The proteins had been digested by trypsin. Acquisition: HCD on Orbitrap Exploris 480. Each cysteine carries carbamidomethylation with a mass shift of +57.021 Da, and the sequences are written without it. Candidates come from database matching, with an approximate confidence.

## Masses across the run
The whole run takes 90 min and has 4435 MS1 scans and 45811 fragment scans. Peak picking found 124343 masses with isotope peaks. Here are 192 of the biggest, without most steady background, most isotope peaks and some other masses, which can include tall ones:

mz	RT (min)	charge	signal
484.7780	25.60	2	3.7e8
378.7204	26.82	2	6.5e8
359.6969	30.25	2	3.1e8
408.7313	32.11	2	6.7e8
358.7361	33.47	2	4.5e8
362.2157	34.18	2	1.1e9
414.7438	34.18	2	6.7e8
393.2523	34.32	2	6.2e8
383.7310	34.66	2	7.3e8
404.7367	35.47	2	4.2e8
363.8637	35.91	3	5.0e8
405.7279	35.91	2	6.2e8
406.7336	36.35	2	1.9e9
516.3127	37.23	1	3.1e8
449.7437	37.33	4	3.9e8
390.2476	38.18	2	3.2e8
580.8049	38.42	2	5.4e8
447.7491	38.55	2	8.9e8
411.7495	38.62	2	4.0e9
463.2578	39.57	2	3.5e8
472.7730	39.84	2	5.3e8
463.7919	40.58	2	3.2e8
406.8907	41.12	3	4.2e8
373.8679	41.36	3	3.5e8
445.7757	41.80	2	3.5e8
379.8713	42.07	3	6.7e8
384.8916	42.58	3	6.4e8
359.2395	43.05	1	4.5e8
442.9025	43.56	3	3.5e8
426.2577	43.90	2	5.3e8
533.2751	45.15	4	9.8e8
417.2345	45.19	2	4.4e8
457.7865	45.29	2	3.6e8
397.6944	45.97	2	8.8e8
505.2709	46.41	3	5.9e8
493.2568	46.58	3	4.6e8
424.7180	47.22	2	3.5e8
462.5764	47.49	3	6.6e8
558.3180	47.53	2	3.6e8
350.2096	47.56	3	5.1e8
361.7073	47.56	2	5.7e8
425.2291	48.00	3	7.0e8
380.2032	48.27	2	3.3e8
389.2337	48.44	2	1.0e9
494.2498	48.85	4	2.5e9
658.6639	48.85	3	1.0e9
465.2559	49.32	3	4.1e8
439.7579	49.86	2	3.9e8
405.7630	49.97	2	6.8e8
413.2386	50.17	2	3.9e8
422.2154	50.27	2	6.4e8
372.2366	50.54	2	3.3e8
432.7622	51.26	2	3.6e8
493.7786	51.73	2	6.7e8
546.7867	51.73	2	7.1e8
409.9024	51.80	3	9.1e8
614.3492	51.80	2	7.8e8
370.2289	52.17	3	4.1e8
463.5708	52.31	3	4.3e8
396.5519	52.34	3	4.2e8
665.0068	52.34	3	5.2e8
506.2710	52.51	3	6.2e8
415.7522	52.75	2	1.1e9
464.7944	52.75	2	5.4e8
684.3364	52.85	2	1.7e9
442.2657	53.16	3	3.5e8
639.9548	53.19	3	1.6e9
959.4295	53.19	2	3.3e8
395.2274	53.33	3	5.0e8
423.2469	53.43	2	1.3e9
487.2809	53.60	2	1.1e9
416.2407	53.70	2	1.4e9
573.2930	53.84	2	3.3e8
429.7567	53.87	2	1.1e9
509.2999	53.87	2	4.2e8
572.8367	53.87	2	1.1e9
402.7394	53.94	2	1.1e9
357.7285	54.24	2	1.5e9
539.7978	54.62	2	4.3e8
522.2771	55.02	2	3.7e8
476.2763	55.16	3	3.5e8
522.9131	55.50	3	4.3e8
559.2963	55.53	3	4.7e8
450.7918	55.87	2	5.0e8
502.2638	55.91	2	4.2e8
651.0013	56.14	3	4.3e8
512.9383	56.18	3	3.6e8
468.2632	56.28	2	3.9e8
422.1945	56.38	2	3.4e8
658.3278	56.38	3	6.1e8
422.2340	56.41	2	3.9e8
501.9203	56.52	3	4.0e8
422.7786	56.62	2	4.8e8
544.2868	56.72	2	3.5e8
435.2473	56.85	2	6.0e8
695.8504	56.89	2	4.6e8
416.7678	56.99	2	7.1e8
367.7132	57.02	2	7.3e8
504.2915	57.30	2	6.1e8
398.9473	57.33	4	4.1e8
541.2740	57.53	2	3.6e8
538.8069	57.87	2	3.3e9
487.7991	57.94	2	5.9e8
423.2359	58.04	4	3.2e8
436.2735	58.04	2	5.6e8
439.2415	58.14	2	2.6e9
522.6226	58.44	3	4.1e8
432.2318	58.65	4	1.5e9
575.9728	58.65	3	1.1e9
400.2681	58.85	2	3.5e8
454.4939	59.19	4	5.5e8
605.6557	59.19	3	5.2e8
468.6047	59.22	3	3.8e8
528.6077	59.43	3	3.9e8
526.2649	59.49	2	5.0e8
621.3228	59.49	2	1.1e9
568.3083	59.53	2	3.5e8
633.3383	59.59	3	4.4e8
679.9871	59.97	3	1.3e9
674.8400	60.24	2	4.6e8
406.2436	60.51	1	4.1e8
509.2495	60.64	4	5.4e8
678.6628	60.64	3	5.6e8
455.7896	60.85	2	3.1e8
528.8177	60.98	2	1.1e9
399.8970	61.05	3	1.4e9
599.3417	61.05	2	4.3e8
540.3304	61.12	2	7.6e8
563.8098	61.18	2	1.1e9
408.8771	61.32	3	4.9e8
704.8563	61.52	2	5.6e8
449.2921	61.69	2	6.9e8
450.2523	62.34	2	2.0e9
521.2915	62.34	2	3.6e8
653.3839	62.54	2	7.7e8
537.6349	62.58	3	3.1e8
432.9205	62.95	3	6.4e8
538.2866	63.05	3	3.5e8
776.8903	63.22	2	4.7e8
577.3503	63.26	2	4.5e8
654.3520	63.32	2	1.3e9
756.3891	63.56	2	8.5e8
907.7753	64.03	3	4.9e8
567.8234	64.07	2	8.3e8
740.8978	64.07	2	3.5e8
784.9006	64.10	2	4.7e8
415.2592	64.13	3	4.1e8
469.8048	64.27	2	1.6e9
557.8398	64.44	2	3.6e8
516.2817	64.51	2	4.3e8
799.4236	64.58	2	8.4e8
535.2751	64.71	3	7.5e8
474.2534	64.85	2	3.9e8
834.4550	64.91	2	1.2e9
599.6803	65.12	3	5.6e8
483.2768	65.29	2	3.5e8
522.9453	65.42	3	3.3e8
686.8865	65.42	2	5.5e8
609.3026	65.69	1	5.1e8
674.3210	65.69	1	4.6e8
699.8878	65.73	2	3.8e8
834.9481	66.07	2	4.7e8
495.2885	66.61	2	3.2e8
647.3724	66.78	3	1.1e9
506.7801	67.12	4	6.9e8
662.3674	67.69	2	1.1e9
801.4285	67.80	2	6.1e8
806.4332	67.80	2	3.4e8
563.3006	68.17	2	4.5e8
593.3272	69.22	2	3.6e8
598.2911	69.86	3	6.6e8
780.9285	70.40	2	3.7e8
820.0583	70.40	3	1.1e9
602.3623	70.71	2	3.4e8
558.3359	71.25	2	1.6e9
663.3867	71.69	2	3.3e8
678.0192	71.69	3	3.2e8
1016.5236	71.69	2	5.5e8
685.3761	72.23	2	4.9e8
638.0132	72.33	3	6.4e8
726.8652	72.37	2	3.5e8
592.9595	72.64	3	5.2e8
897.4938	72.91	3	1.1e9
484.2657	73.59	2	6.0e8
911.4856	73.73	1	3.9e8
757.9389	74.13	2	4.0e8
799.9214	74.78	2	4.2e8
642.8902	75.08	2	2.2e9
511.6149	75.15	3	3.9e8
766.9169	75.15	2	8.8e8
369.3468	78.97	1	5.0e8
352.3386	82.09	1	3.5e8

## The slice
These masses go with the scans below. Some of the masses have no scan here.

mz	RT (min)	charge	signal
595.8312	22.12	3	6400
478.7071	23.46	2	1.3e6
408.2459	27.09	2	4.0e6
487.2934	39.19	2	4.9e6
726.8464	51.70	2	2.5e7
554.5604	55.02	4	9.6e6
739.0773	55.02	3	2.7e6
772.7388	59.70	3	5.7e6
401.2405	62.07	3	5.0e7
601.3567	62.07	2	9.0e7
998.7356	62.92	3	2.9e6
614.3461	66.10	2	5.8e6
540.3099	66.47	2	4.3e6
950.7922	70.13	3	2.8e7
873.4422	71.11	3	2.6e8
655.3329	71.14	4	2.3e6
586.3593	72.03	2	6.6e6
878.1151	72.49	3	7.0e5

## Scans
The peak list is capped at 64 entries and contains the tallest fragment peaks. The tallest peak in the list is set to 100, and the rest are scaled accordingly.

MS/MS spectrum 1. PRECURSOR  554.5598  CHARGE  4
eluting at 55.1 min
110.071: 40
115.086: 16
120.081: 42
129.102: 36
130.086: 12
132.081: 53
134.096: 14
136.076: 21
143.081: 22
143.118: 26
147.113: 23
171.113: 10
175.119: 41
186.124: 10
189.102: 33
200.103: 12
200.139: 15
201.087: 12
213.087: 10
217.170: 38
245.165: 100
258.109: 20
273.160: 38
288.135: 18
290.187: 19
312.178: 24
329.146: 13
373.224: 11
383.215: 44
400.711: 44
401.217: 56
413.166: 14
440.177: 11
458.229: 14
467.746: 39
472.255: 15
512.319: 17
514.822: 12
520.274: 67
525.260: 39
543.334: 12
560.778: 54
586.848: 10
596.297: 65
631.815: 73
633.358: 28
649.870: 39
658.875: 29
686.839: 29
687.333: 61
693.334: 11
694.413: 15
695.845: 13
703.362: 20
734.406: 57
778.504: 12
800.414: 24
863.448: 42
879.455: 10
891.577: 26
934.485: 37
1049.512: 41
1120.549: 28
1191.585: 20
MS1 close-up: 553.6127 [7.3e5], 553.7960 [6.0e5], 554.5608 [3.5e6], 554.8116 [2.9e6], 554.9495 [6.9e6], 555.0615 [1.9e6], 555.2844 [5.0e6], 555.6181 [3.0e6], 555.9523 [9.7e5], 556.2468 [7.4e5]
First choice: RVNVPIVLHGSSGVPDEAIQK
Match probability: 90%
Fragment ions: Imm-H at 110.07; b2-NH3++ at 120.08; y1-H2O+ at 129.10; y1-NH3+ at 130.09; y1+ at 147.11; y7++ at 400.71; b9++ at 514.82; b10++ at 543.33; b11++ at 586.85; b13-H2O++ at 649.87; b13++ at 658.88; y6+ at 703.36; y7+ at 800.41; b8+ at 891.58

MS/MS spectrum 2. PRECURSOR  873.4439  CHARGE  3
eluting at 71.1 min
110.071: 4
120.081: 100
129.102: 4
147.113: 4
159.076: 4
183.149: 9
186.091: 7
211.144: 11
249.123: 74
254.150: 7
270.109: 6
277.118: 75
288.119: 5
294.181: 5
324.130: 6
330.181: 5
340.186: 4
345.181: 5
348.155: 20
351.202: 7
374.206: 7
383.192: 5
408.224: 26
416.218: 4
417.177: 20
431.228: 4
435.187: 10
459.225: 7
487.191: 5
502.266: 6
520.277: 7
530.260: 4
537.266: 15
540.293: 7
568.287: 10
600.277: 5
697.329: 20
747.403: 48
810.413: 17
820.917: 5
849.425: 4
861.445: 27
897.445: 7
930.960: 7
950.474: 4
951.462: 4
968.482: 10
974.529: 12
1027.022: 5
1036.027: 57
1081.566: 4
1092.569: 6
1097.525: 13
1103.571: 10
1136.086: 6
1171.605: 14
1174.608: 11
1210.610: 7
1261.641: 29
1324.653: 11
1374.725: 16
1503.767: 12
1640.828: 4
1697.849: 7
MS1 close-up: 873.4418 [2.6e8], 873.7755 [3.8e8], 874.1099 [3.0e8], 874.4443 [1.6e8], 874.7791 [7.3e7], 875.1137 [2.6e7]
First choice: FEASLPLYGHEISAEINPLEGGFK
Match probability: 99%
Fragment ions: Imm-H at 110.07; Imm-F at 120.08; y1-H2O+ at 129.10; y1+ at 147.11; int. AS at 159.08; int. LP-CO at 183.15; int. LP at 211.14; a2+ at 249.12; int. EAS-H2O at 270.11; b2+ at 277.12; int. EAS at 288.12; y2+ at 294.18; int. GHE at 324.13; int. PLE at 340.19; b3+ at 348.16; y3+ at 351.20; y7++ at 374.21; y4+ at 408.22; b4-H2O+ at 417.18; y8++ at 431.23; b4+ at 435.19; int. YGHE at 487.19; b5-H2O+ at 530.26; y5+ at 537.27; int. PLYGH at 568.29; int. PLYGHE at 697.33; y7+ at 747.40; y15++ at 820.92; y16++ at 849.43; y8+ at 861.45; y17++ at 930.96; y9+ at 974.53; y19-H2O++ at 1027.02; y19++ at 1036.03; y20++ at 1092.57; y10+ at 1103.57; y21++ at 1136.09; y22++ at 1171.61; y11+ at 1174.61; y12+ at 1261.64; y13+ at 1374.73; y14+ at 1503.77; y15+ at 1640.83; y16+ at 1697.85

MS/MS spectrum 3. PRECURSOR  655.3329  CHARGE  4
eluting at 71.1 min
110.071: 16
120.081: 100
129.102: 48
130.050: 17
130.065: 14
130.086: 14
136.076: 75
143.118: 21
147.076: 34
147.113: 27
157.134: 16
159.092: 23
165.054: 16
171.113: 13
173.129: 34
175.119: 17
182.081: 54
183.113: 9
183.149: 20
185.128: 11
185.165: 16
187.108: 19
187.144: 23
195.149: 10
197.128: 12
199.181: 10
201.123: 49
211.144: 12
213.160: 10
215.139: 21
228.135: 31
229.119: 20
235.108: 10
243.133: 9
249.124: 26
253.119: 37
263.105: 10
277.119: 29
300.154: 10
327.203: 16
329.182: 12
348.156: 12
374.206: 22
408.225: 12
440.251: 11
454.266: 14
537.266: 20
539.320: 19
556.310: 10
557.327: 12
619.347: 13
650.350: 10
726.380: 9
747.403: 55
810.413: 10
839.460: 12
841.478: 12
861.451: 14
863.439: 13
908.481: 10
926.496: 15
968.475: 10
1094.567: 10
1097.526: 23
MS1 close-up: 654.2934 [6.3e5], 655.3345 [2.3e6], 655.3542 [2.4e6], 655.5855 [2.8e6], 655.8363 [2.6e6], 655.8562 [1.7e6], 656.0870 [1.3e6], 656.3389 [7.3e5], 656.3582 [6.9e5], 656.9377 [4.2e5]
Same neutral mass as scan 2, in a different charge state and at about the same time. Recurring here: scan 2's b2+, b3+, y1+, y4+, y5+, y7+, y7++ and y8+.
First choice: FEASLPLYGHEISAEINPLEGGFK
Match probability: 90%
Fragment ions: Imm-H at 110.07; Imm-F at 120.08; y1-H2O+ at 129.10; y1-NH3+ at 130.09; Imm-Y at 136.08; y1+ at 147.11; a2+ at 249.12; b2+ at 277.12; int. LEG at 300.15; b3+ at 348.16; y7++ at 374.21; y4+ at 408.23; y5+ at 537.27; y6+ at 650.35; y7+ at 747.40; y8+ at 861.45

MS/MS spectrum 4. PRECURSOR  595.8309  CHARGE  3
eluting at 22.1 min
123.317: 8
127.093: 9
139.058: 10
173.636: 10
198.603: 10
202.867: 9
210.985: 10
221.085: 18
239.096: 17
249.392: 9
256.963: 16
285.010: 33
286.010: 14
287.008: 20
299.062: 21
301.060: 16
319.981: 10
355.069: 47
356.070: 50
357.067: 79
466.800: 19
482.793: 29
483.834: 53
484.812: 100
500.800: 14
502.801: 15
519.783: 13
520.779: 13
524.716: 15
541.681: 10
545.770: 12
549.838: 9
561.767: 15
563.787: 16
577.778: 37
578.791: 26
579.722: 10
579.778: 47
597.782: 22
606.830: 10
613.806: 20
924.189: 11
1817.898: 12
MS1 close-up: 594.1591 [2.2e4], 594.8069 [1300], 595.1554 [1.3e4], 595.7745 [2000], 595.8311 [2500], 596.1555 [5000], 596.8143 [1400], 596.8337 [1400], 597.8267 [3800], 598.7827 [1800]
First choice: none found

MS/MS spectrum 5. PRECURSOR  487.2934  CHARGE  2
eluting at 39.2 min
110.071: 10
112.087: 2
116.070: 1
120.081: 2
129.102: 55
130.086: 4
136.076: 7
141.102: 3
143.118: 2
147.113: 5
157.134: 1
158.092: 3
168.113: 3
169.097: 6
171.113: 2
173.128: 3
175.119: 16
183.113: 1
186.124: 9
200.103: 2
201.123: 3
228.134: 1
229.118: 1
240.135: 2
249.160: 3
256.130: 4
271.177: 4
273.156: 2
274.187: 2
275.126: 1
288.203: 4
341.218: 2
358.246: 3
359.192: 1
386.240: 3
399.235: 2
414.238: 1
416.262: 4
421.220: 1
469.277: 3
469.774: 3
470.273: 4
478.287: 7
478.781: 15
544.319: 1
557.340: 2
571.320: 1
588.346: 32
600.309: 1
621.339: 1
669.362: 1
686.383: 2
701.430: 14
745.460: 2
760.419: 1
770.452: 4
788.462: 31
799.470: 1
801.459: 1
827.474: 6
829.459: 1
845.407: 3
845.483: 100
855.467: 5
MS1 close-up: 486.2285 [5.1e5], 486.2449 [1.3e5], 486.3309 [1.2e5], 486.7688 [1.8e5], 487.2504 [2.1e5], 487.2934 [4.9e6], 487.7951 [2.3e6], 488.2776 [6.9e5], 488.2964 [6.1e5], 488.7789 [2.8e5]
First choice: KGSLTAQLR
Match probability: 99%
Fragment ions: Imm-R-NH3 at 112.09; y1-NH3+ at 158.09; b2-H2O+ at 168.11; b2-NH3+ at 169.10; int. SL-CO at 173.13; y1+ at 175.12; int. SL-H2O at 183.11; b2+ at 186.12; int. AQ at 200.10; int. SL at 201.12; b3-NH3+ at 256.13; y2-NH3+ at 271.18; b3+ at 273.16; y2+ at 288.20; a4+ at 358.25; int. GSLT at 359.19; b4+ at 386.24; y3-NH3+ at 399.24; y8-H2O++ at 414.24; y3+ at 416.26; b5-H2O+ at 469.28; y4-NH3+ at 470.27; parent-H2O++ at 478.29; parent-NH3++ at 478.78; y5-NH3+ at 571.32; y5+ at 588.35; b7-NH3+ at 669.36; b7+ at 686.38; y6+ at 701.43; y7-H2O+ at 770.45; y7+ at 788.46; b8+ at 799.47; y8-H2O+ at 827.47; y8+ at 845.48

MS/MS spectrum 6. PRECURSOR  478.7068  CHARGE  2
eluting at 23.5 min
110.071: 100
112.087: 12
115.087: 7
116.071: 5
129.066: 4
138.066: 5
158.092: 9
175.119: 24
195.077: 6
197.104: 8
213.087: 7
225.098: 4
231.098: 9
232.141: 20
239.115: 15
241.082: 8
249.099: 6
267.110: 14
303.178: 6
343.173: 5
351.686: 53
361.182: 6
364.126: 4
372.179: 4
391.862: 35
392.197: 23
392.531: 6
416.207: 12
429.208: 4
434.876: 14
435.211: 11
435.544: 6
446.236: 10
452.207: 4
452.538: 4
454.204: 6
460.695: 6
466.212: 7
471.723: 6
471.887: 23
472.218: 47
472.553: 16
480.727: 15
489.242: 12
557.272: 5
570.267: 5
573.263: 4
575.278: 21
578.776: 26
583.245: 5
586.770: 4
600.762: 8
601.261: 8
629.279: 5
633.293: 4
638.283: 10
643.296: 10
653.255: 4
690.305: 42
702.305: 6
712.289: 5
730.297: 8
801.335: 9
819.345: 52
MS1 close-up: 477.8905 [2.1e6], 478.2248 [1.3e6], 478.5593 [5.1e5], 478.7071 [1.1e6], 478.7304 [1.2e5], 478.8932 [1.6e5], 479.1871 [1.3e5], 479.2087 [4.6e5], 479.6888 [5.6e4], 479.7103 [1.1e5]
First choice: HEDEAAER
Match probability: 99%
Fragment ions: Imm-H at 110.07; Imm-R-NH3 at 112.09; y1-NH3+ at 158.09; y1+ at 175.12; a2+ at 239.12; b2-H2O+ at 249.10; b2+ at 267.11; b3-H2O+ at 364.13; y4-NH3+ at 429.21; y4+ at 446.24; y5-H2O+ at 557.27; y5+ at 575.28; b6+ at 653.26; y6+ at 690.31; y7-H2O+ at 801.34; y7+ at 819.35

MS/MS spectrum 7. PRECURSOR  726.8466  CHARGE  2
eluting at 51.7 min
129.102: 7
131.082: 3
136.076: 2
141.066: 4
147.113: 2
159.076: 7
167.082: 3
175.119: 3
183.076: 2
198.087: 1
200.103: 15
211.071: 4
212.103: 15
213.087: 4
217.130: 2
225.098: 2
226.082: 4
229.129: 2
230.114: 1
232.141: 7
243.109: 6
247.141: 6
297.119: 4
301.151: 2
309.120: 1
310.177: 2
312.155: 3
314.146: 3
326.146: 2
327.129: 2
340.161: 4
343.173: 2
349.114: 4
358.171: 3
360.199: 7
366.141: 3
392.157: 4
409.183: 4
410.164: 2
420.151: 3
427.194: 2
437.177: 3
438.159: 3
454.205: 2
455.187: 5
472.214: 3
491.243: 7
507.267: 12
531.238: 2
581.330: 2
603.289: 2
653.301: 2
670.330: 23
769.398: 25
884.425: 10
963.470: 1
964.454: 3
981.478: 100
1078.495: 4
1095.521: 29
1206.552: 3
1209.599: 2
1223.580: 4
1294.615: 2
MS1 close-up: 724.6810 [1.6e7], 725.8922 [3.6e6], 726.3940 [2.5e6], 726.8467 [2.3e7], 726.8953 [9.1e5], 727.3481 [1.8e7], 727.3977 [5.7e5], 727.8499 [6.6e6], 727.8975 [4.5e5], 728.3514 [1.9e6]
First choice: GTAQNPDVYFQGR
Match probability: 99%
Fragment ions: a2+ at 131.08; Imm-Y at 136.08; b2-H2O+ at 141.07; b2+ at 159.08; y1+ at 175.12; int. AQ at 200.10; b3-H2O+ at 212.10; int. PD at 213.09; b3+ at 230.11; y2+ at 232.14; int. QN at 243.11; int. TAQ at 301.15; int. PDV at 312.16; int. AQN at 314.15; int. NPD at 327.13; b4-H2O+ at 340.16; y3-NH3+ at 343.17; b4+ at 358.17; y3+ at 360.20; b5-H2O+ at 454.21; b5-NH3+ at 455.19; b5+ at 472.21; y8++ at 491.24; y4+ at 507.27; y10-H2O++ at 603.29; y5-NH3+ at 653.30; y5+ at 670.33; y6+ at 769.40; y7+ at 884.43; y8-H2O+ at 963.47; y8-NH3+ at 964.45; y8+ at 981.48; y9-NH3+ at 1078.50; y9+ at 1095.52; y10-NH3+ at 1206.55; y10+ at 1223.58; y11+ at 1294.62

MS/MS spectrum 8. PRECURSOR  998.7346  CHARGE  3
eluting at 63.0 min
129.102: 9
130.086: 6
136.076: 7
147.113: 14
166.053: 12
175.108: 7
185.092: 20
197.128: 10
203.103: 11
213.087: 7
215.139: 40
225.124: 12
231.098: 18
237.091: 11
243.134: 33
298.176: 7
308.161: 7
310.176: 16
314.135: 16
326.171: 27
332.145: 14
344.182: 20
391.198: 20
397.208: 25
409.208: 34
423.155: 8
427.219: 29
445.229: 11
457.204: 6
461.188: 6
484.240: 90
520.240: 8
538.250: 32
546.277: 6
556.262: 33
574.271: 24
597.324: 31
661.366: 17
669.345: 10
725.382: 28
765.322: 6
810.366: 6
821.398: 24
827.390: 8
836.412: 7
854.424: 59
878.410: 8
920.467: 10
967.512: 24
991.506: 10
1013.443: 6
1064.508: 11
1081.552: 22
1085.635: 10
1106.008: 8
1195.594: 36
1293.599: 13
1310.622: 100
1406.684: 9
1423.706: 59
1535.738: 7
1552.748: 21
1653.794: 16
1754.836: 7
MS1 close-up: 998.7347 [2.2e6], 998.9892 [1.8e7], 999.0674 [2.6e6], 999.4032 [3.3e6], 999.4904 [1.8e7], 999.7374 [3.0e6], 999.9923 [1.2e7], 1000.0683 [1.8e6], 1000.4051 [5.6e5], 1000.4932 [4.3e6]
First choice: unassigned

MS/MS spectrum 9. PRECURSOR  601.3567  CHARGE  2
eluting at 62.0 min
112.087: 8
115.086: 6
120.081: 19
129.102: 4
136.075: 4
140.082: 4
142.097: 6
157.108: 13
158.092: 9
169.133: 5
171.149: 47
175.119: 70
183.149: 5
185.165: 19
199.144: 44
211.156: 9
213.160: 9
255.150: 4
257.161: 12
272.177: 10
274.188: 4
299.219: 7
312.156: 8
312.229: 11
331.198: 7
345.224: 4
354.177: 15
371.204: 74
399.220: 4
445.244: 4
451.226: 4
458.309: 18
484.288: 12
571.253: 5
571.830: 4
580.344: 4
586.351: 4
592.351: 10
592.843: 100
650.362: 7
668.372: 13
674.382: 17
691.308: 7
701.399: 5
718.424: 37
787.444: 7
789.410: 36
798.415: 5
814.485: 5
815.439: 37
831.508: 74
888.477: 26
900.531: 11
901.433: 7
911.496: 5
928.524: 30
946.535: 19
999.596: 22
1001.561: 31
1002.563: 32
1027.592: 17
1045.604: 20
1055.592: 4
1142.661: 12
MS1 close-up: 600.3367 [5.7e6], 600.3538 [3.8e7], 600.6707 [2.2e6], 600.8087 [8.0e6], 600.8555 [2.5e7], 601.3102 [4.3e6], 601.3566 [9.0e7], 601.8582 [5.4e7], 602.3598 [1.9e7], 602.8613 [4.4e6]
First choice: RVDIPSFLVR
Match probability: 99%
Fragment ions: Imm-R-NH3 at 112.09; Imm-F at 120.08; y1-H2O+ at 157.11; y1-NH3+ at 158.09; y1+ at 175.12; int. LV-CO at 185.17; int. LV at 213.16; y2-NH3+ at 257.16; y2+ at 274.19; b3-NH3+ at 354.18; b3+ at 371.20; b7-H2O++ at 399.22; int. IPSF at 445.24; b4+ at 484.29; parent-H2O++ at 592.35; parent-NH3++ at 592.84; b6-H2O+ at 650.36; b6+ at 668.37; y6-NH3+ at 701.40; y6+ at 718.42; a7+ at 787.44; b7-NH3+ at 798.42; y7-NH3+ at 814.49; b7+ at 815.44; y7+ at 831.51; a8+ at 900.53; b8-NH3+ at 911.50; b8+ at 928.52; y8+ at 946.54; a9+ at 999.60; b9+ at 1027.59; y9+ at 1045.60

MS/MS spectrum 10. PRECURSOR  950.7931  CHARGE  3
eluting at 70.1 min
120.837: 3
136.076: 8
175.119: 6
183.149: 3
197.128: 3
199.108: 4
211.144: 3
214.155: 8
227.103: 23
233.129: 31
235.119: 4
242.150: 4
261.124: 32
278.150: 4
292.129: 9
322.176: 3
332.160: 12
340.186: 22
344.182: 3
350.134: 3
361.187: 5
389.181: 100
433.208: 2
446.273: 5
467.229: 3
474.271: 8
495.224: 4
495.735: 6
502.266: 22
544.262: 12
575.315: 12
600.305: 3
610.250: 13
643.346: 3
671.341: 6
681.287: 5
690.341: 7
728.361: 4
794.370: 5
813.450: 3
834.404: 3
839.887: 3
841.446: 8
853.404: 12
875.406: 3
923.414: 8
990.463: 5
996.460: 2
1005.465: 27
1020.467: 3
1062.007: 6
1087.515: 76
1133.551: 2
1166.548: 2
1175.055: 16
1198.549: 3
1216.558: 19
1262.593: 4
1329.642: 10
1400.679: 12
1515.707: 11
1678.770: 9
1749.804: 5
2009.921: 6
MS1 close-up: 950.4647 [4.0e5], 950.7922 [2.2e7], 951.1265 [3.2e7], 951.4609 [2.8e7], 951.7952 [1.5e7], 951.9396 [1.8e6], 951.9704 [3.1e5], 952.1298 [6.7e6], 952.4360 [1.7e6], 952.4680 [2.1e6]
First choice: PYQLPELPYAYDALEPHYDEATVR
Match probability: 99%
Fragment ions: Imm-Y at 136.08; y1+ at 175.12; int. LP-CO at 183.15; int. PE-CO at 199.11; int. LP at 211.14; int. QL-CO at 214.16; int. PE at 227.10; a2+ at 233.13; int. PH at 235.12; int. QL at 242.15; b2+ at 261.12; int. YQ at 292.13; int. LPE-H2O at 322.18; int. PYA at 332.16; int. LPE at 340.19; int. AYD at 350.13; a3+ at 361.19; b3+ at 389.18; y4+ at 446.27; a4+ at 474.27; int. PYAY at 495.22; y8++ at 495.74; b4+ at 502.27; y9++ at 544.26; y5+ at 575.32; int. PELPY at 600.31; int. PYAYD at 610.25; int. PELPYA at 671.34; int. PYAYDA at 681.29; y6+ at 690.34; b6+ at 728.36; a7+ at 813.45; y14++ at 839.89; b7+ at 841.45; y7+ at 853.40; y15++ at 875.41; y8+ at 990.46; y17-H2O++ at 996.46; y17++ at 1005.47; y18++ at 1062.01; y9+ at 1087.52; y20-NH3++ at 1166.55; y20++ at 1175.06; y10-H2O+ at 1198.55; y10+ at 1216.56; y11+ at 1329.64; y12+ at 1400.68; y13+ at 1515.71; y14+ at 1678.77; y15+ at 1749.80; y17+ at 2009.92

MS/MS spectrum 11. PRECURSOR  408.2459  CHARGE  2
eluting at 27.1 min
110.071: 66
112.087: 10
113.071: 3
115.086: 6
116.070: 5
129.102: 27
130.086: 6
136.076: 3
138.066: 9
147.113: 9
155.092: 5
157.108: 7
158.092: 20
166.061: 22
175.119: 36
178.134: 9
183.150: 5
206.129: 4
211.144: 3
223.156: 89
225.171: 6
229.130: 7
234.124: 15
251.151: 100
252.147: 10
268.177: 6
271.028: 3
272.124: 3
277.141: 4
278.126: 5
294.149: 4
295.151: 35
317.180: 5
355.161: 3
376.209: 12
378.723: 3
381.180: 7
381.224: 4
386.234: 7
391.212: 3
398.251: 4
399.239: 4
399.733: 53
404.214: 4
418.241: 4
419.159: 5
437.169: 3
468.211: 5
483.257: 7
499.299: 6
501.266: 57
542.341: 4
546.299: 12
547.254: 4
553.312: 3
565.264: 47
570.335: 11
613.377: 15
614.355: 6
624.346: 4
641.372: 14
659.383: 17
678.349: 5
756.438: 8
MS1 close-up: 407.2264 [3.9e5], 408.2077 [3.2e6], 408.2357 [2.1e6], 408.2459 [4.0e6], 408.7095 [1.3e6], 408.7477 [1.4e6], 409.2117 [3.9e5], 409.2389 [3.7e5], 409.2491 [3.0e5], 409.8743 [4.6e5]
First choice: RLQTAAR
Match probability: 99%
Fragment ions: Imm-R-NH3 at 112.09; y1-H2O+ at 157.11; y1-NH3+ at 158.09; y1+ at 175.12; y2-NH3+ at 229.13; b3-NH3+ at 381.22; b3+ at 398.25; parent-H2O++ at 399.24; parent-NH3++ at 399.73; y4+ at 418.24; b4+ at 499.30; a5+ at 542.34; y5+ at 546.30; b5-NH3+ at 553.31; b5+ at 570.34; a6+ at 613.38; b6-NH3+ at 624.35; b6+ at 641.37; y6+ at 659.38

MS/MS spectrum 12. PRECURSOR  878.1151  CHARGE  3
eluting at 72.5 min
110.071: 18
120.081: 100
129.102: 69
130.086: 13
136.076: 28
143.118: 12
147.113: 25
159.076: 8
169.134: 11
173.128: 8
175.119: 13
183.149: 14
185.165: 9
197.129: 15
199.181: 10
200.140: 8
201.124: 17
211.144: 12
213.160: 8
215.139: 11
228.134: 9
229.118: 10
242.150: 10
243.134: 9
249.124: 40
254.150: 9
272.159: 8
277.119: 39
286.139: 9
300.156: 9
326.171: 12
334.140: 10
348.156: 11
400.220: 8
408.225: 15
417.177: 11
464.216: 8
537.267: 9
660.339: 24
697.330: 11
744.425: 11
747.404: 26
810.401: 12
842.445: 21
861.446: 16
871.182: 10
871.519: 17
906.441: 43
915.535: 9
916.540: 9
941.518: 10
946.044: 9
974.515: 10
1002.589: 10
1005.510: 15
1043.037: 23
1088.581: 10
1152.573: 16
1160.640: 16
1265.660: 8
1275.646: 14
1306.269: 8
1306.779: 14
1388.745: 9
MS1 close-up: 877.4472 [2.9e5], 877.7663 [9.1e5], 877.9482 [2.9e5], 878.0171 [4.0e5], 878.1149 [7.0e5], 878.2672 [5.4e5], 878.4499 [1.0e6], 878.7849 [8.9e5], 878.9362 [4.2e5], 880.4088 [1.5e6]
First choice: FEASLPLYGHEISAE[+14.0157]INPLEGGFK
Match probability: 40%
Fragment ions: Imm-H at 110.07; Imm-F at 120.08; y1-H2O+ at 129.10; y1-NH3+ at 130.09; Imm-Y at 136.08; y1+ at 147.11; a2+ at 249.12; int. ASL-H2O at 254.15; int. ASL at 272.16; b2+ at 277.12; int. LEG at 300.16; b3+ at 348.16; y4+ at 408.23; b4-H2O+ at 417.18; y5+ at 537.27; int. PLYGHE at 697.33; y7+ at 747.40; y8+ at 861.45; y19++ at 1043.04; y13+ at 1388.75

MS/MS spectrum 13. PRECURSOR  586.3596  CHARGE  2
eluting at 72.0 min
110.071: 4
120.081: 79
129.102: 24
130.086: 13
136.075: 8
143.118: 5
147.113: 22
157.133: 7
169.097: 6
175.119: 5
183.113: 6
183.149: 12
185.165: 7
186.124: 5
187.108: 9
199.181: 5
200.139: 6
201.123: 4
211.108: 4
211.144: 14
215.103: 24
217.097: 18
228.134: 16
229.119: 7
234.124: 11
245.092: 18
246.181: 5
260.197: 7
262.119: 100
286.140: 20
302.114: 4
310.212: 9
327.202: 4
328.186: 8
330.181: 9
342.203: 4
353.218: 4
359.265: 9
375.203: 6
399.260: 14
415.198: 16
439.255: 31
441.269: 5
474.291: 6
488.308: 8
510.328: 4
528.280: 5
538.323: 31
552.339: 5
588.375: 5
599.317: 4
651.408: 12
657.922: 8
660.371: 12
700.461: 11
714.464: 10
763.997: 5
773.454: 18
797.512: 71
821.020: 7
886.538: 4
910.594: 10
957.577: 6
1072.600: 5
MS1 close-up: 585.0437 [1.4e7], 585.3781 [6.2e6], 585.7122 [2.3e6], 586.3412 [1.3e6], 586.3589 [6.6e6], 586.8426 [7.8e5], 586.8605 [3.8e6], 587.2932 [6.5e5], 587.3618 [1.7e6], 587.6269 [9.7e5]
First choice: FNLPIVEVIK
Match probability: 99%
Fragment ions: Imm-F at 120.08; y1-H2O+ at 129.10; y1-NH3+ at 130.09; y1+ at 147.11; int. LP-CO at 183.15; int. NL-CO at 200.14; int. VE-CO at 201.12; int. VE-H2O at 211.11; int. LP at 211.14; int. NL at 228.13; int. VE at 229.12; a2+ at 234.12; b2-NH3+ at 245.09; y2+ at 260.20; b2+ at 262.12; int. PIV at 310.21; int. VEV at 328.19; int. IVE at 342.20; y3+ at 359.27; b3+ at 375.20; y7++ at 399.26; int. PIVE at 439.26; int. IVEV at 441.27; y4+ at 488.31; int. PIVEV at 538.32; int. PIVEVI at 651.41; y6+ at 700.46; y7+ at 797.51; y8+ at 910.59

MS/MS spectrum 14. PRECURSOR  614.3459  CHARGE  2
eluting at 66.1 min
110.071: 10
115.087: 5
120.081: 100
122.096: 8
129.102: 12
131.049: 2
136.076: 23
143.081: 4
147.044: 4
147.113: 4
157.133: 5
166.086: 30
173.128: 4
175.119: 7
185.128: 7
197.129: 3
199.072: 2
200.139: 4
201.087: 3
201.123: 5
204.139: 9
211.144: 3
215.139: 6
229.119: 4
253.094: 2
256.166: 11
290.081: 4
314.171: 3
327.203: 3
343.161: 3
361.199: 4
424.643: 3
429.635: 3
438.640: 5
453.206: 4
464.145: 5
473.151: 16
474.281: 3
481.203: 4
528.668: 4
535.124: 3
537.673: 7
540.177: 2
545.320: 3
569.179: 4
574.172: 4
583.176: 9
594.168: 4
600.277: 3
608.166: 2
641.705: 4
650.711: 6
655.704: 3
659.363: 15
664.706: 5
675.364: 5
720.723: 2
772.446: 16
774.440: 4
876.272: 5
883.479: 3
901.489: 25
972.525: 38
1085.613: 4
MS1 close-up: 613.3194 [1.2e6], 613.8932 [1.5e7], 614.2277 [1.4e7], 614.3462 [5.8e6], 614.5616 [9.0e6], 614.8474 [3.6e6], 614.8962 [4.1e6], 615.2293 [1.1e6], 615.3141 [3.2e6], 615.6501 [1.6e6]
First choice: AAIAEINALWR
Match probability: 99%
Fragment ions: a2+ at 115.09; b2+ at 143.08; y1+ at 175.12; b3+ at 256.17; int. IAE at 314.17; b4+ at 327.20; y2+ at 361.20; y3+ at 474.28; y4+ at 545.32; y5+ at 659.36; y6+ at 772.45; y7-H2O+ at 883.48; y7+ at 901.49; y8+ at 972.53; y9+ at 1085.61

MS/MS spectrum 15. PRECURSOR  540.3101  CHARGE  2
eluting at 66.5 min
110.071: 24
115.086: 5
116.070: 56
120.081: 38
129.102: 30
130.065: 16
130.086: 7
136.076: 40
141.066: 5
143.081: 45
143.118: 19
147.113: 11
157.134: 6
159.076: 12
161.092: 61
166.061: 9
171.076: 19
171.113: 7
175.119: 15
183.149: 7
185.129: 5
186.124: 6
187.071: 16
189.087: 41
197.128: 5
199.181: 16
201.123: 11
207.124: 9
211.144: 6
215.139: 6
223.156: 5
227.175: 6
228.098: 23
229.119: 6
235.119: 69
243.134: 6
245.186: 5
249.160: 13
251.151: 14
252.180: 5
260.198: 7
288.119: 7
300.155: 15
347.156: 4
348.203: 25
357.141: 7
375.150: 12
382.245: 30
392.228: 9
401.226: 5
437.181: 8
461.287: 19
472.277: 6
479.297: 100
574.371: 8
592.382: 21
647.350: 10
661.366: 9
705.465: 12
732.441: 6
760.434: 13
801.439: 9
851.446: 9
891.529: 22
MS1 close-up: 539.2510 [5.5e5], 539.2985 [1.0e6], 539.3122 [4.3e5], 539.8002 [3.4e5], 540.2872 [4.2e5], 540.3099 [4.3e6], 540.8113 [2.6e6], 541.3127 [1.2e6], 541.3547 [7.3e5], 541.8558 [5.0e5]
First choice: STGEILPHLL
Match probability: 99%
Fragment ions: Imm-H at 110.07; a2+ at 161.09; b2-H2O+ at 171.08; b2+ at 189.09; y2-H2O+ at 227.18; b3-H2O+ at 228.10; y2+ at 245.19; int. TGE at 288.12; int. GEI at 300.16; a4+ at 347.16; int. LPH at 348.20; b4-H2O+ at 357.14; b4+ at 375.15; y3+ at 382.25; y4-H2O+ at 461.29; y4+ at 479.30; y5+ at 592.38; y6+ at 705.47; y8+ at 891.53

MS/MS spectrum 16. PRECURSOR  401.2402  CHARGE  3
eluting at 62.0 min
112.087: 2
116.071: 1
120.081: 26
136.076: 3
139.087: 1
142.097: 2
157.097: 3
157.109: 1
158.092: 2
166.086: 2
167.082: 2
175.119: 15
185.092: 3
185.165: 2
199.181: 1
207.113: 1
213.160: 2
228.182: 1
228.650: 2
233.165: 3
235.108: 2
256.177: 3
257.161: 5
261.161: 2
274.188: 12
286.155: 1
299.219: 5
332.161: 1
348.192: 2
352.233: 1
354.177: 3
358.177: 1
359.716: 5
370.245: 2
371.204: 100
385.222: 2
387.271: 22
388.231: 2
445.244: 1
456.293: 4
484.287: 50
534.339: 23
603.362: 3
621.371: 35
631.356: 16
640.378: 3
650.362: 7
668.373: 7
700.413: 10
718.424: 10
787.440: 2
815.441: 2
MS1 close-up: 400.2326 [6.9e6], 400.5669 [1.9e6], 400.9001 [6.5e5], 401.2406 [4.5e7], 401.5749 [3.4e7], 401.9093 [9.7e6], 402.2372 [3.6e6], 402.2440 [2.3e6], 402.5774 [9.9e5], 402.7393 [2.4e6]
Same neutral mass as scan 9, in a different charge state and at about the same time. Shared peaks include that scan's b3+, b4+, b6+, b7+, y1+, y2+ and y6+.
First choice: RVDIPSFLVR
Match probability: 99%
Fragment ions: Imm-R-NH3 at 112.09; b2-NH3++ at 120.08; int. PS-CO at 157.10; y1-H2O+ at 157.11; y1-NH3+ at 158.09; int. PS-H2O at 167.08; y1+ at 175.12; int. PS at 185.09; int. LV-CO at 185.17; int. SF-CO at 207.11; int. LV at 213.16; a2+ at 228.18; int. FL-CO at 233.17; int. SF at 235.11; b2+ at 256.18; y2-NH3+ at 257.16; int. FL at 261.16; y2+ at 274.19; int. PSF at 332.16; int. SFL at 348.19; b3-NH3+ at 354.18; y6++ at 359.72; y3-NH3+ at 370.25; b3+ at 371.20; y3+ at 387.27; int. IPSF at 445.24; a4+ at 456.29; b4+ at 484.29; y4+ at 534.34; y5-H2O+ at 603.36; y5+ at 621.37; a6+ at 640.38; b6-H2O+ at 650.36; b6+ at 668.37; y6-H2O+ at 700.41; y6+ at 718.42; a7+ at 787.44; b7+ at 815.44

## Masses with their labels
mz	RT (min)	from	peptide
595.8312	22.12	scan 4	no label
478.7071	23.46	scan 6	HEDEAAER
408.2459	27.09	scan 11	RLQTAAR
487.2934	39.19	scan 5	KGSLTAQLR
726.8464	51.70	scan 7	GTAQNPDVYFQGR
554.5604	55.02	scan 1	RVNVPIVLHGSSGVPDEAIQK
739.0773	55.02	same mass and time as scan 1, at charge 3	RVNVPIVLHGSSGVPDEAIQK
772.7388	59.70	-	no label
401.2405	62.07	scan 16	RVDIPSFLVR
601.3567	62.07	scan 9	RVDIPSFLVR
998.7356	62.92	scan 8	no label
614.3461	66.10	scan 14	AAIAEINALWR
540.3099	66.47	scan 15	STGEILPHLL
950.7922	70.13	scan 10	PYQLPELPYAYDALEPHYDEATVR
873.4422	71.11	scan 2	FEASLPLYGHEISAEINPLEGGFK
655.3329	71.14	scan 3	FEASLPLYGHEISAEINPLEGGFK
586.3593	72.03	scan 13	FNLPIVEVIK
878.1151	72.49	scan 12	FEASLPLYGHEISAE[+14.0157]INPLEGGFK (only a guess)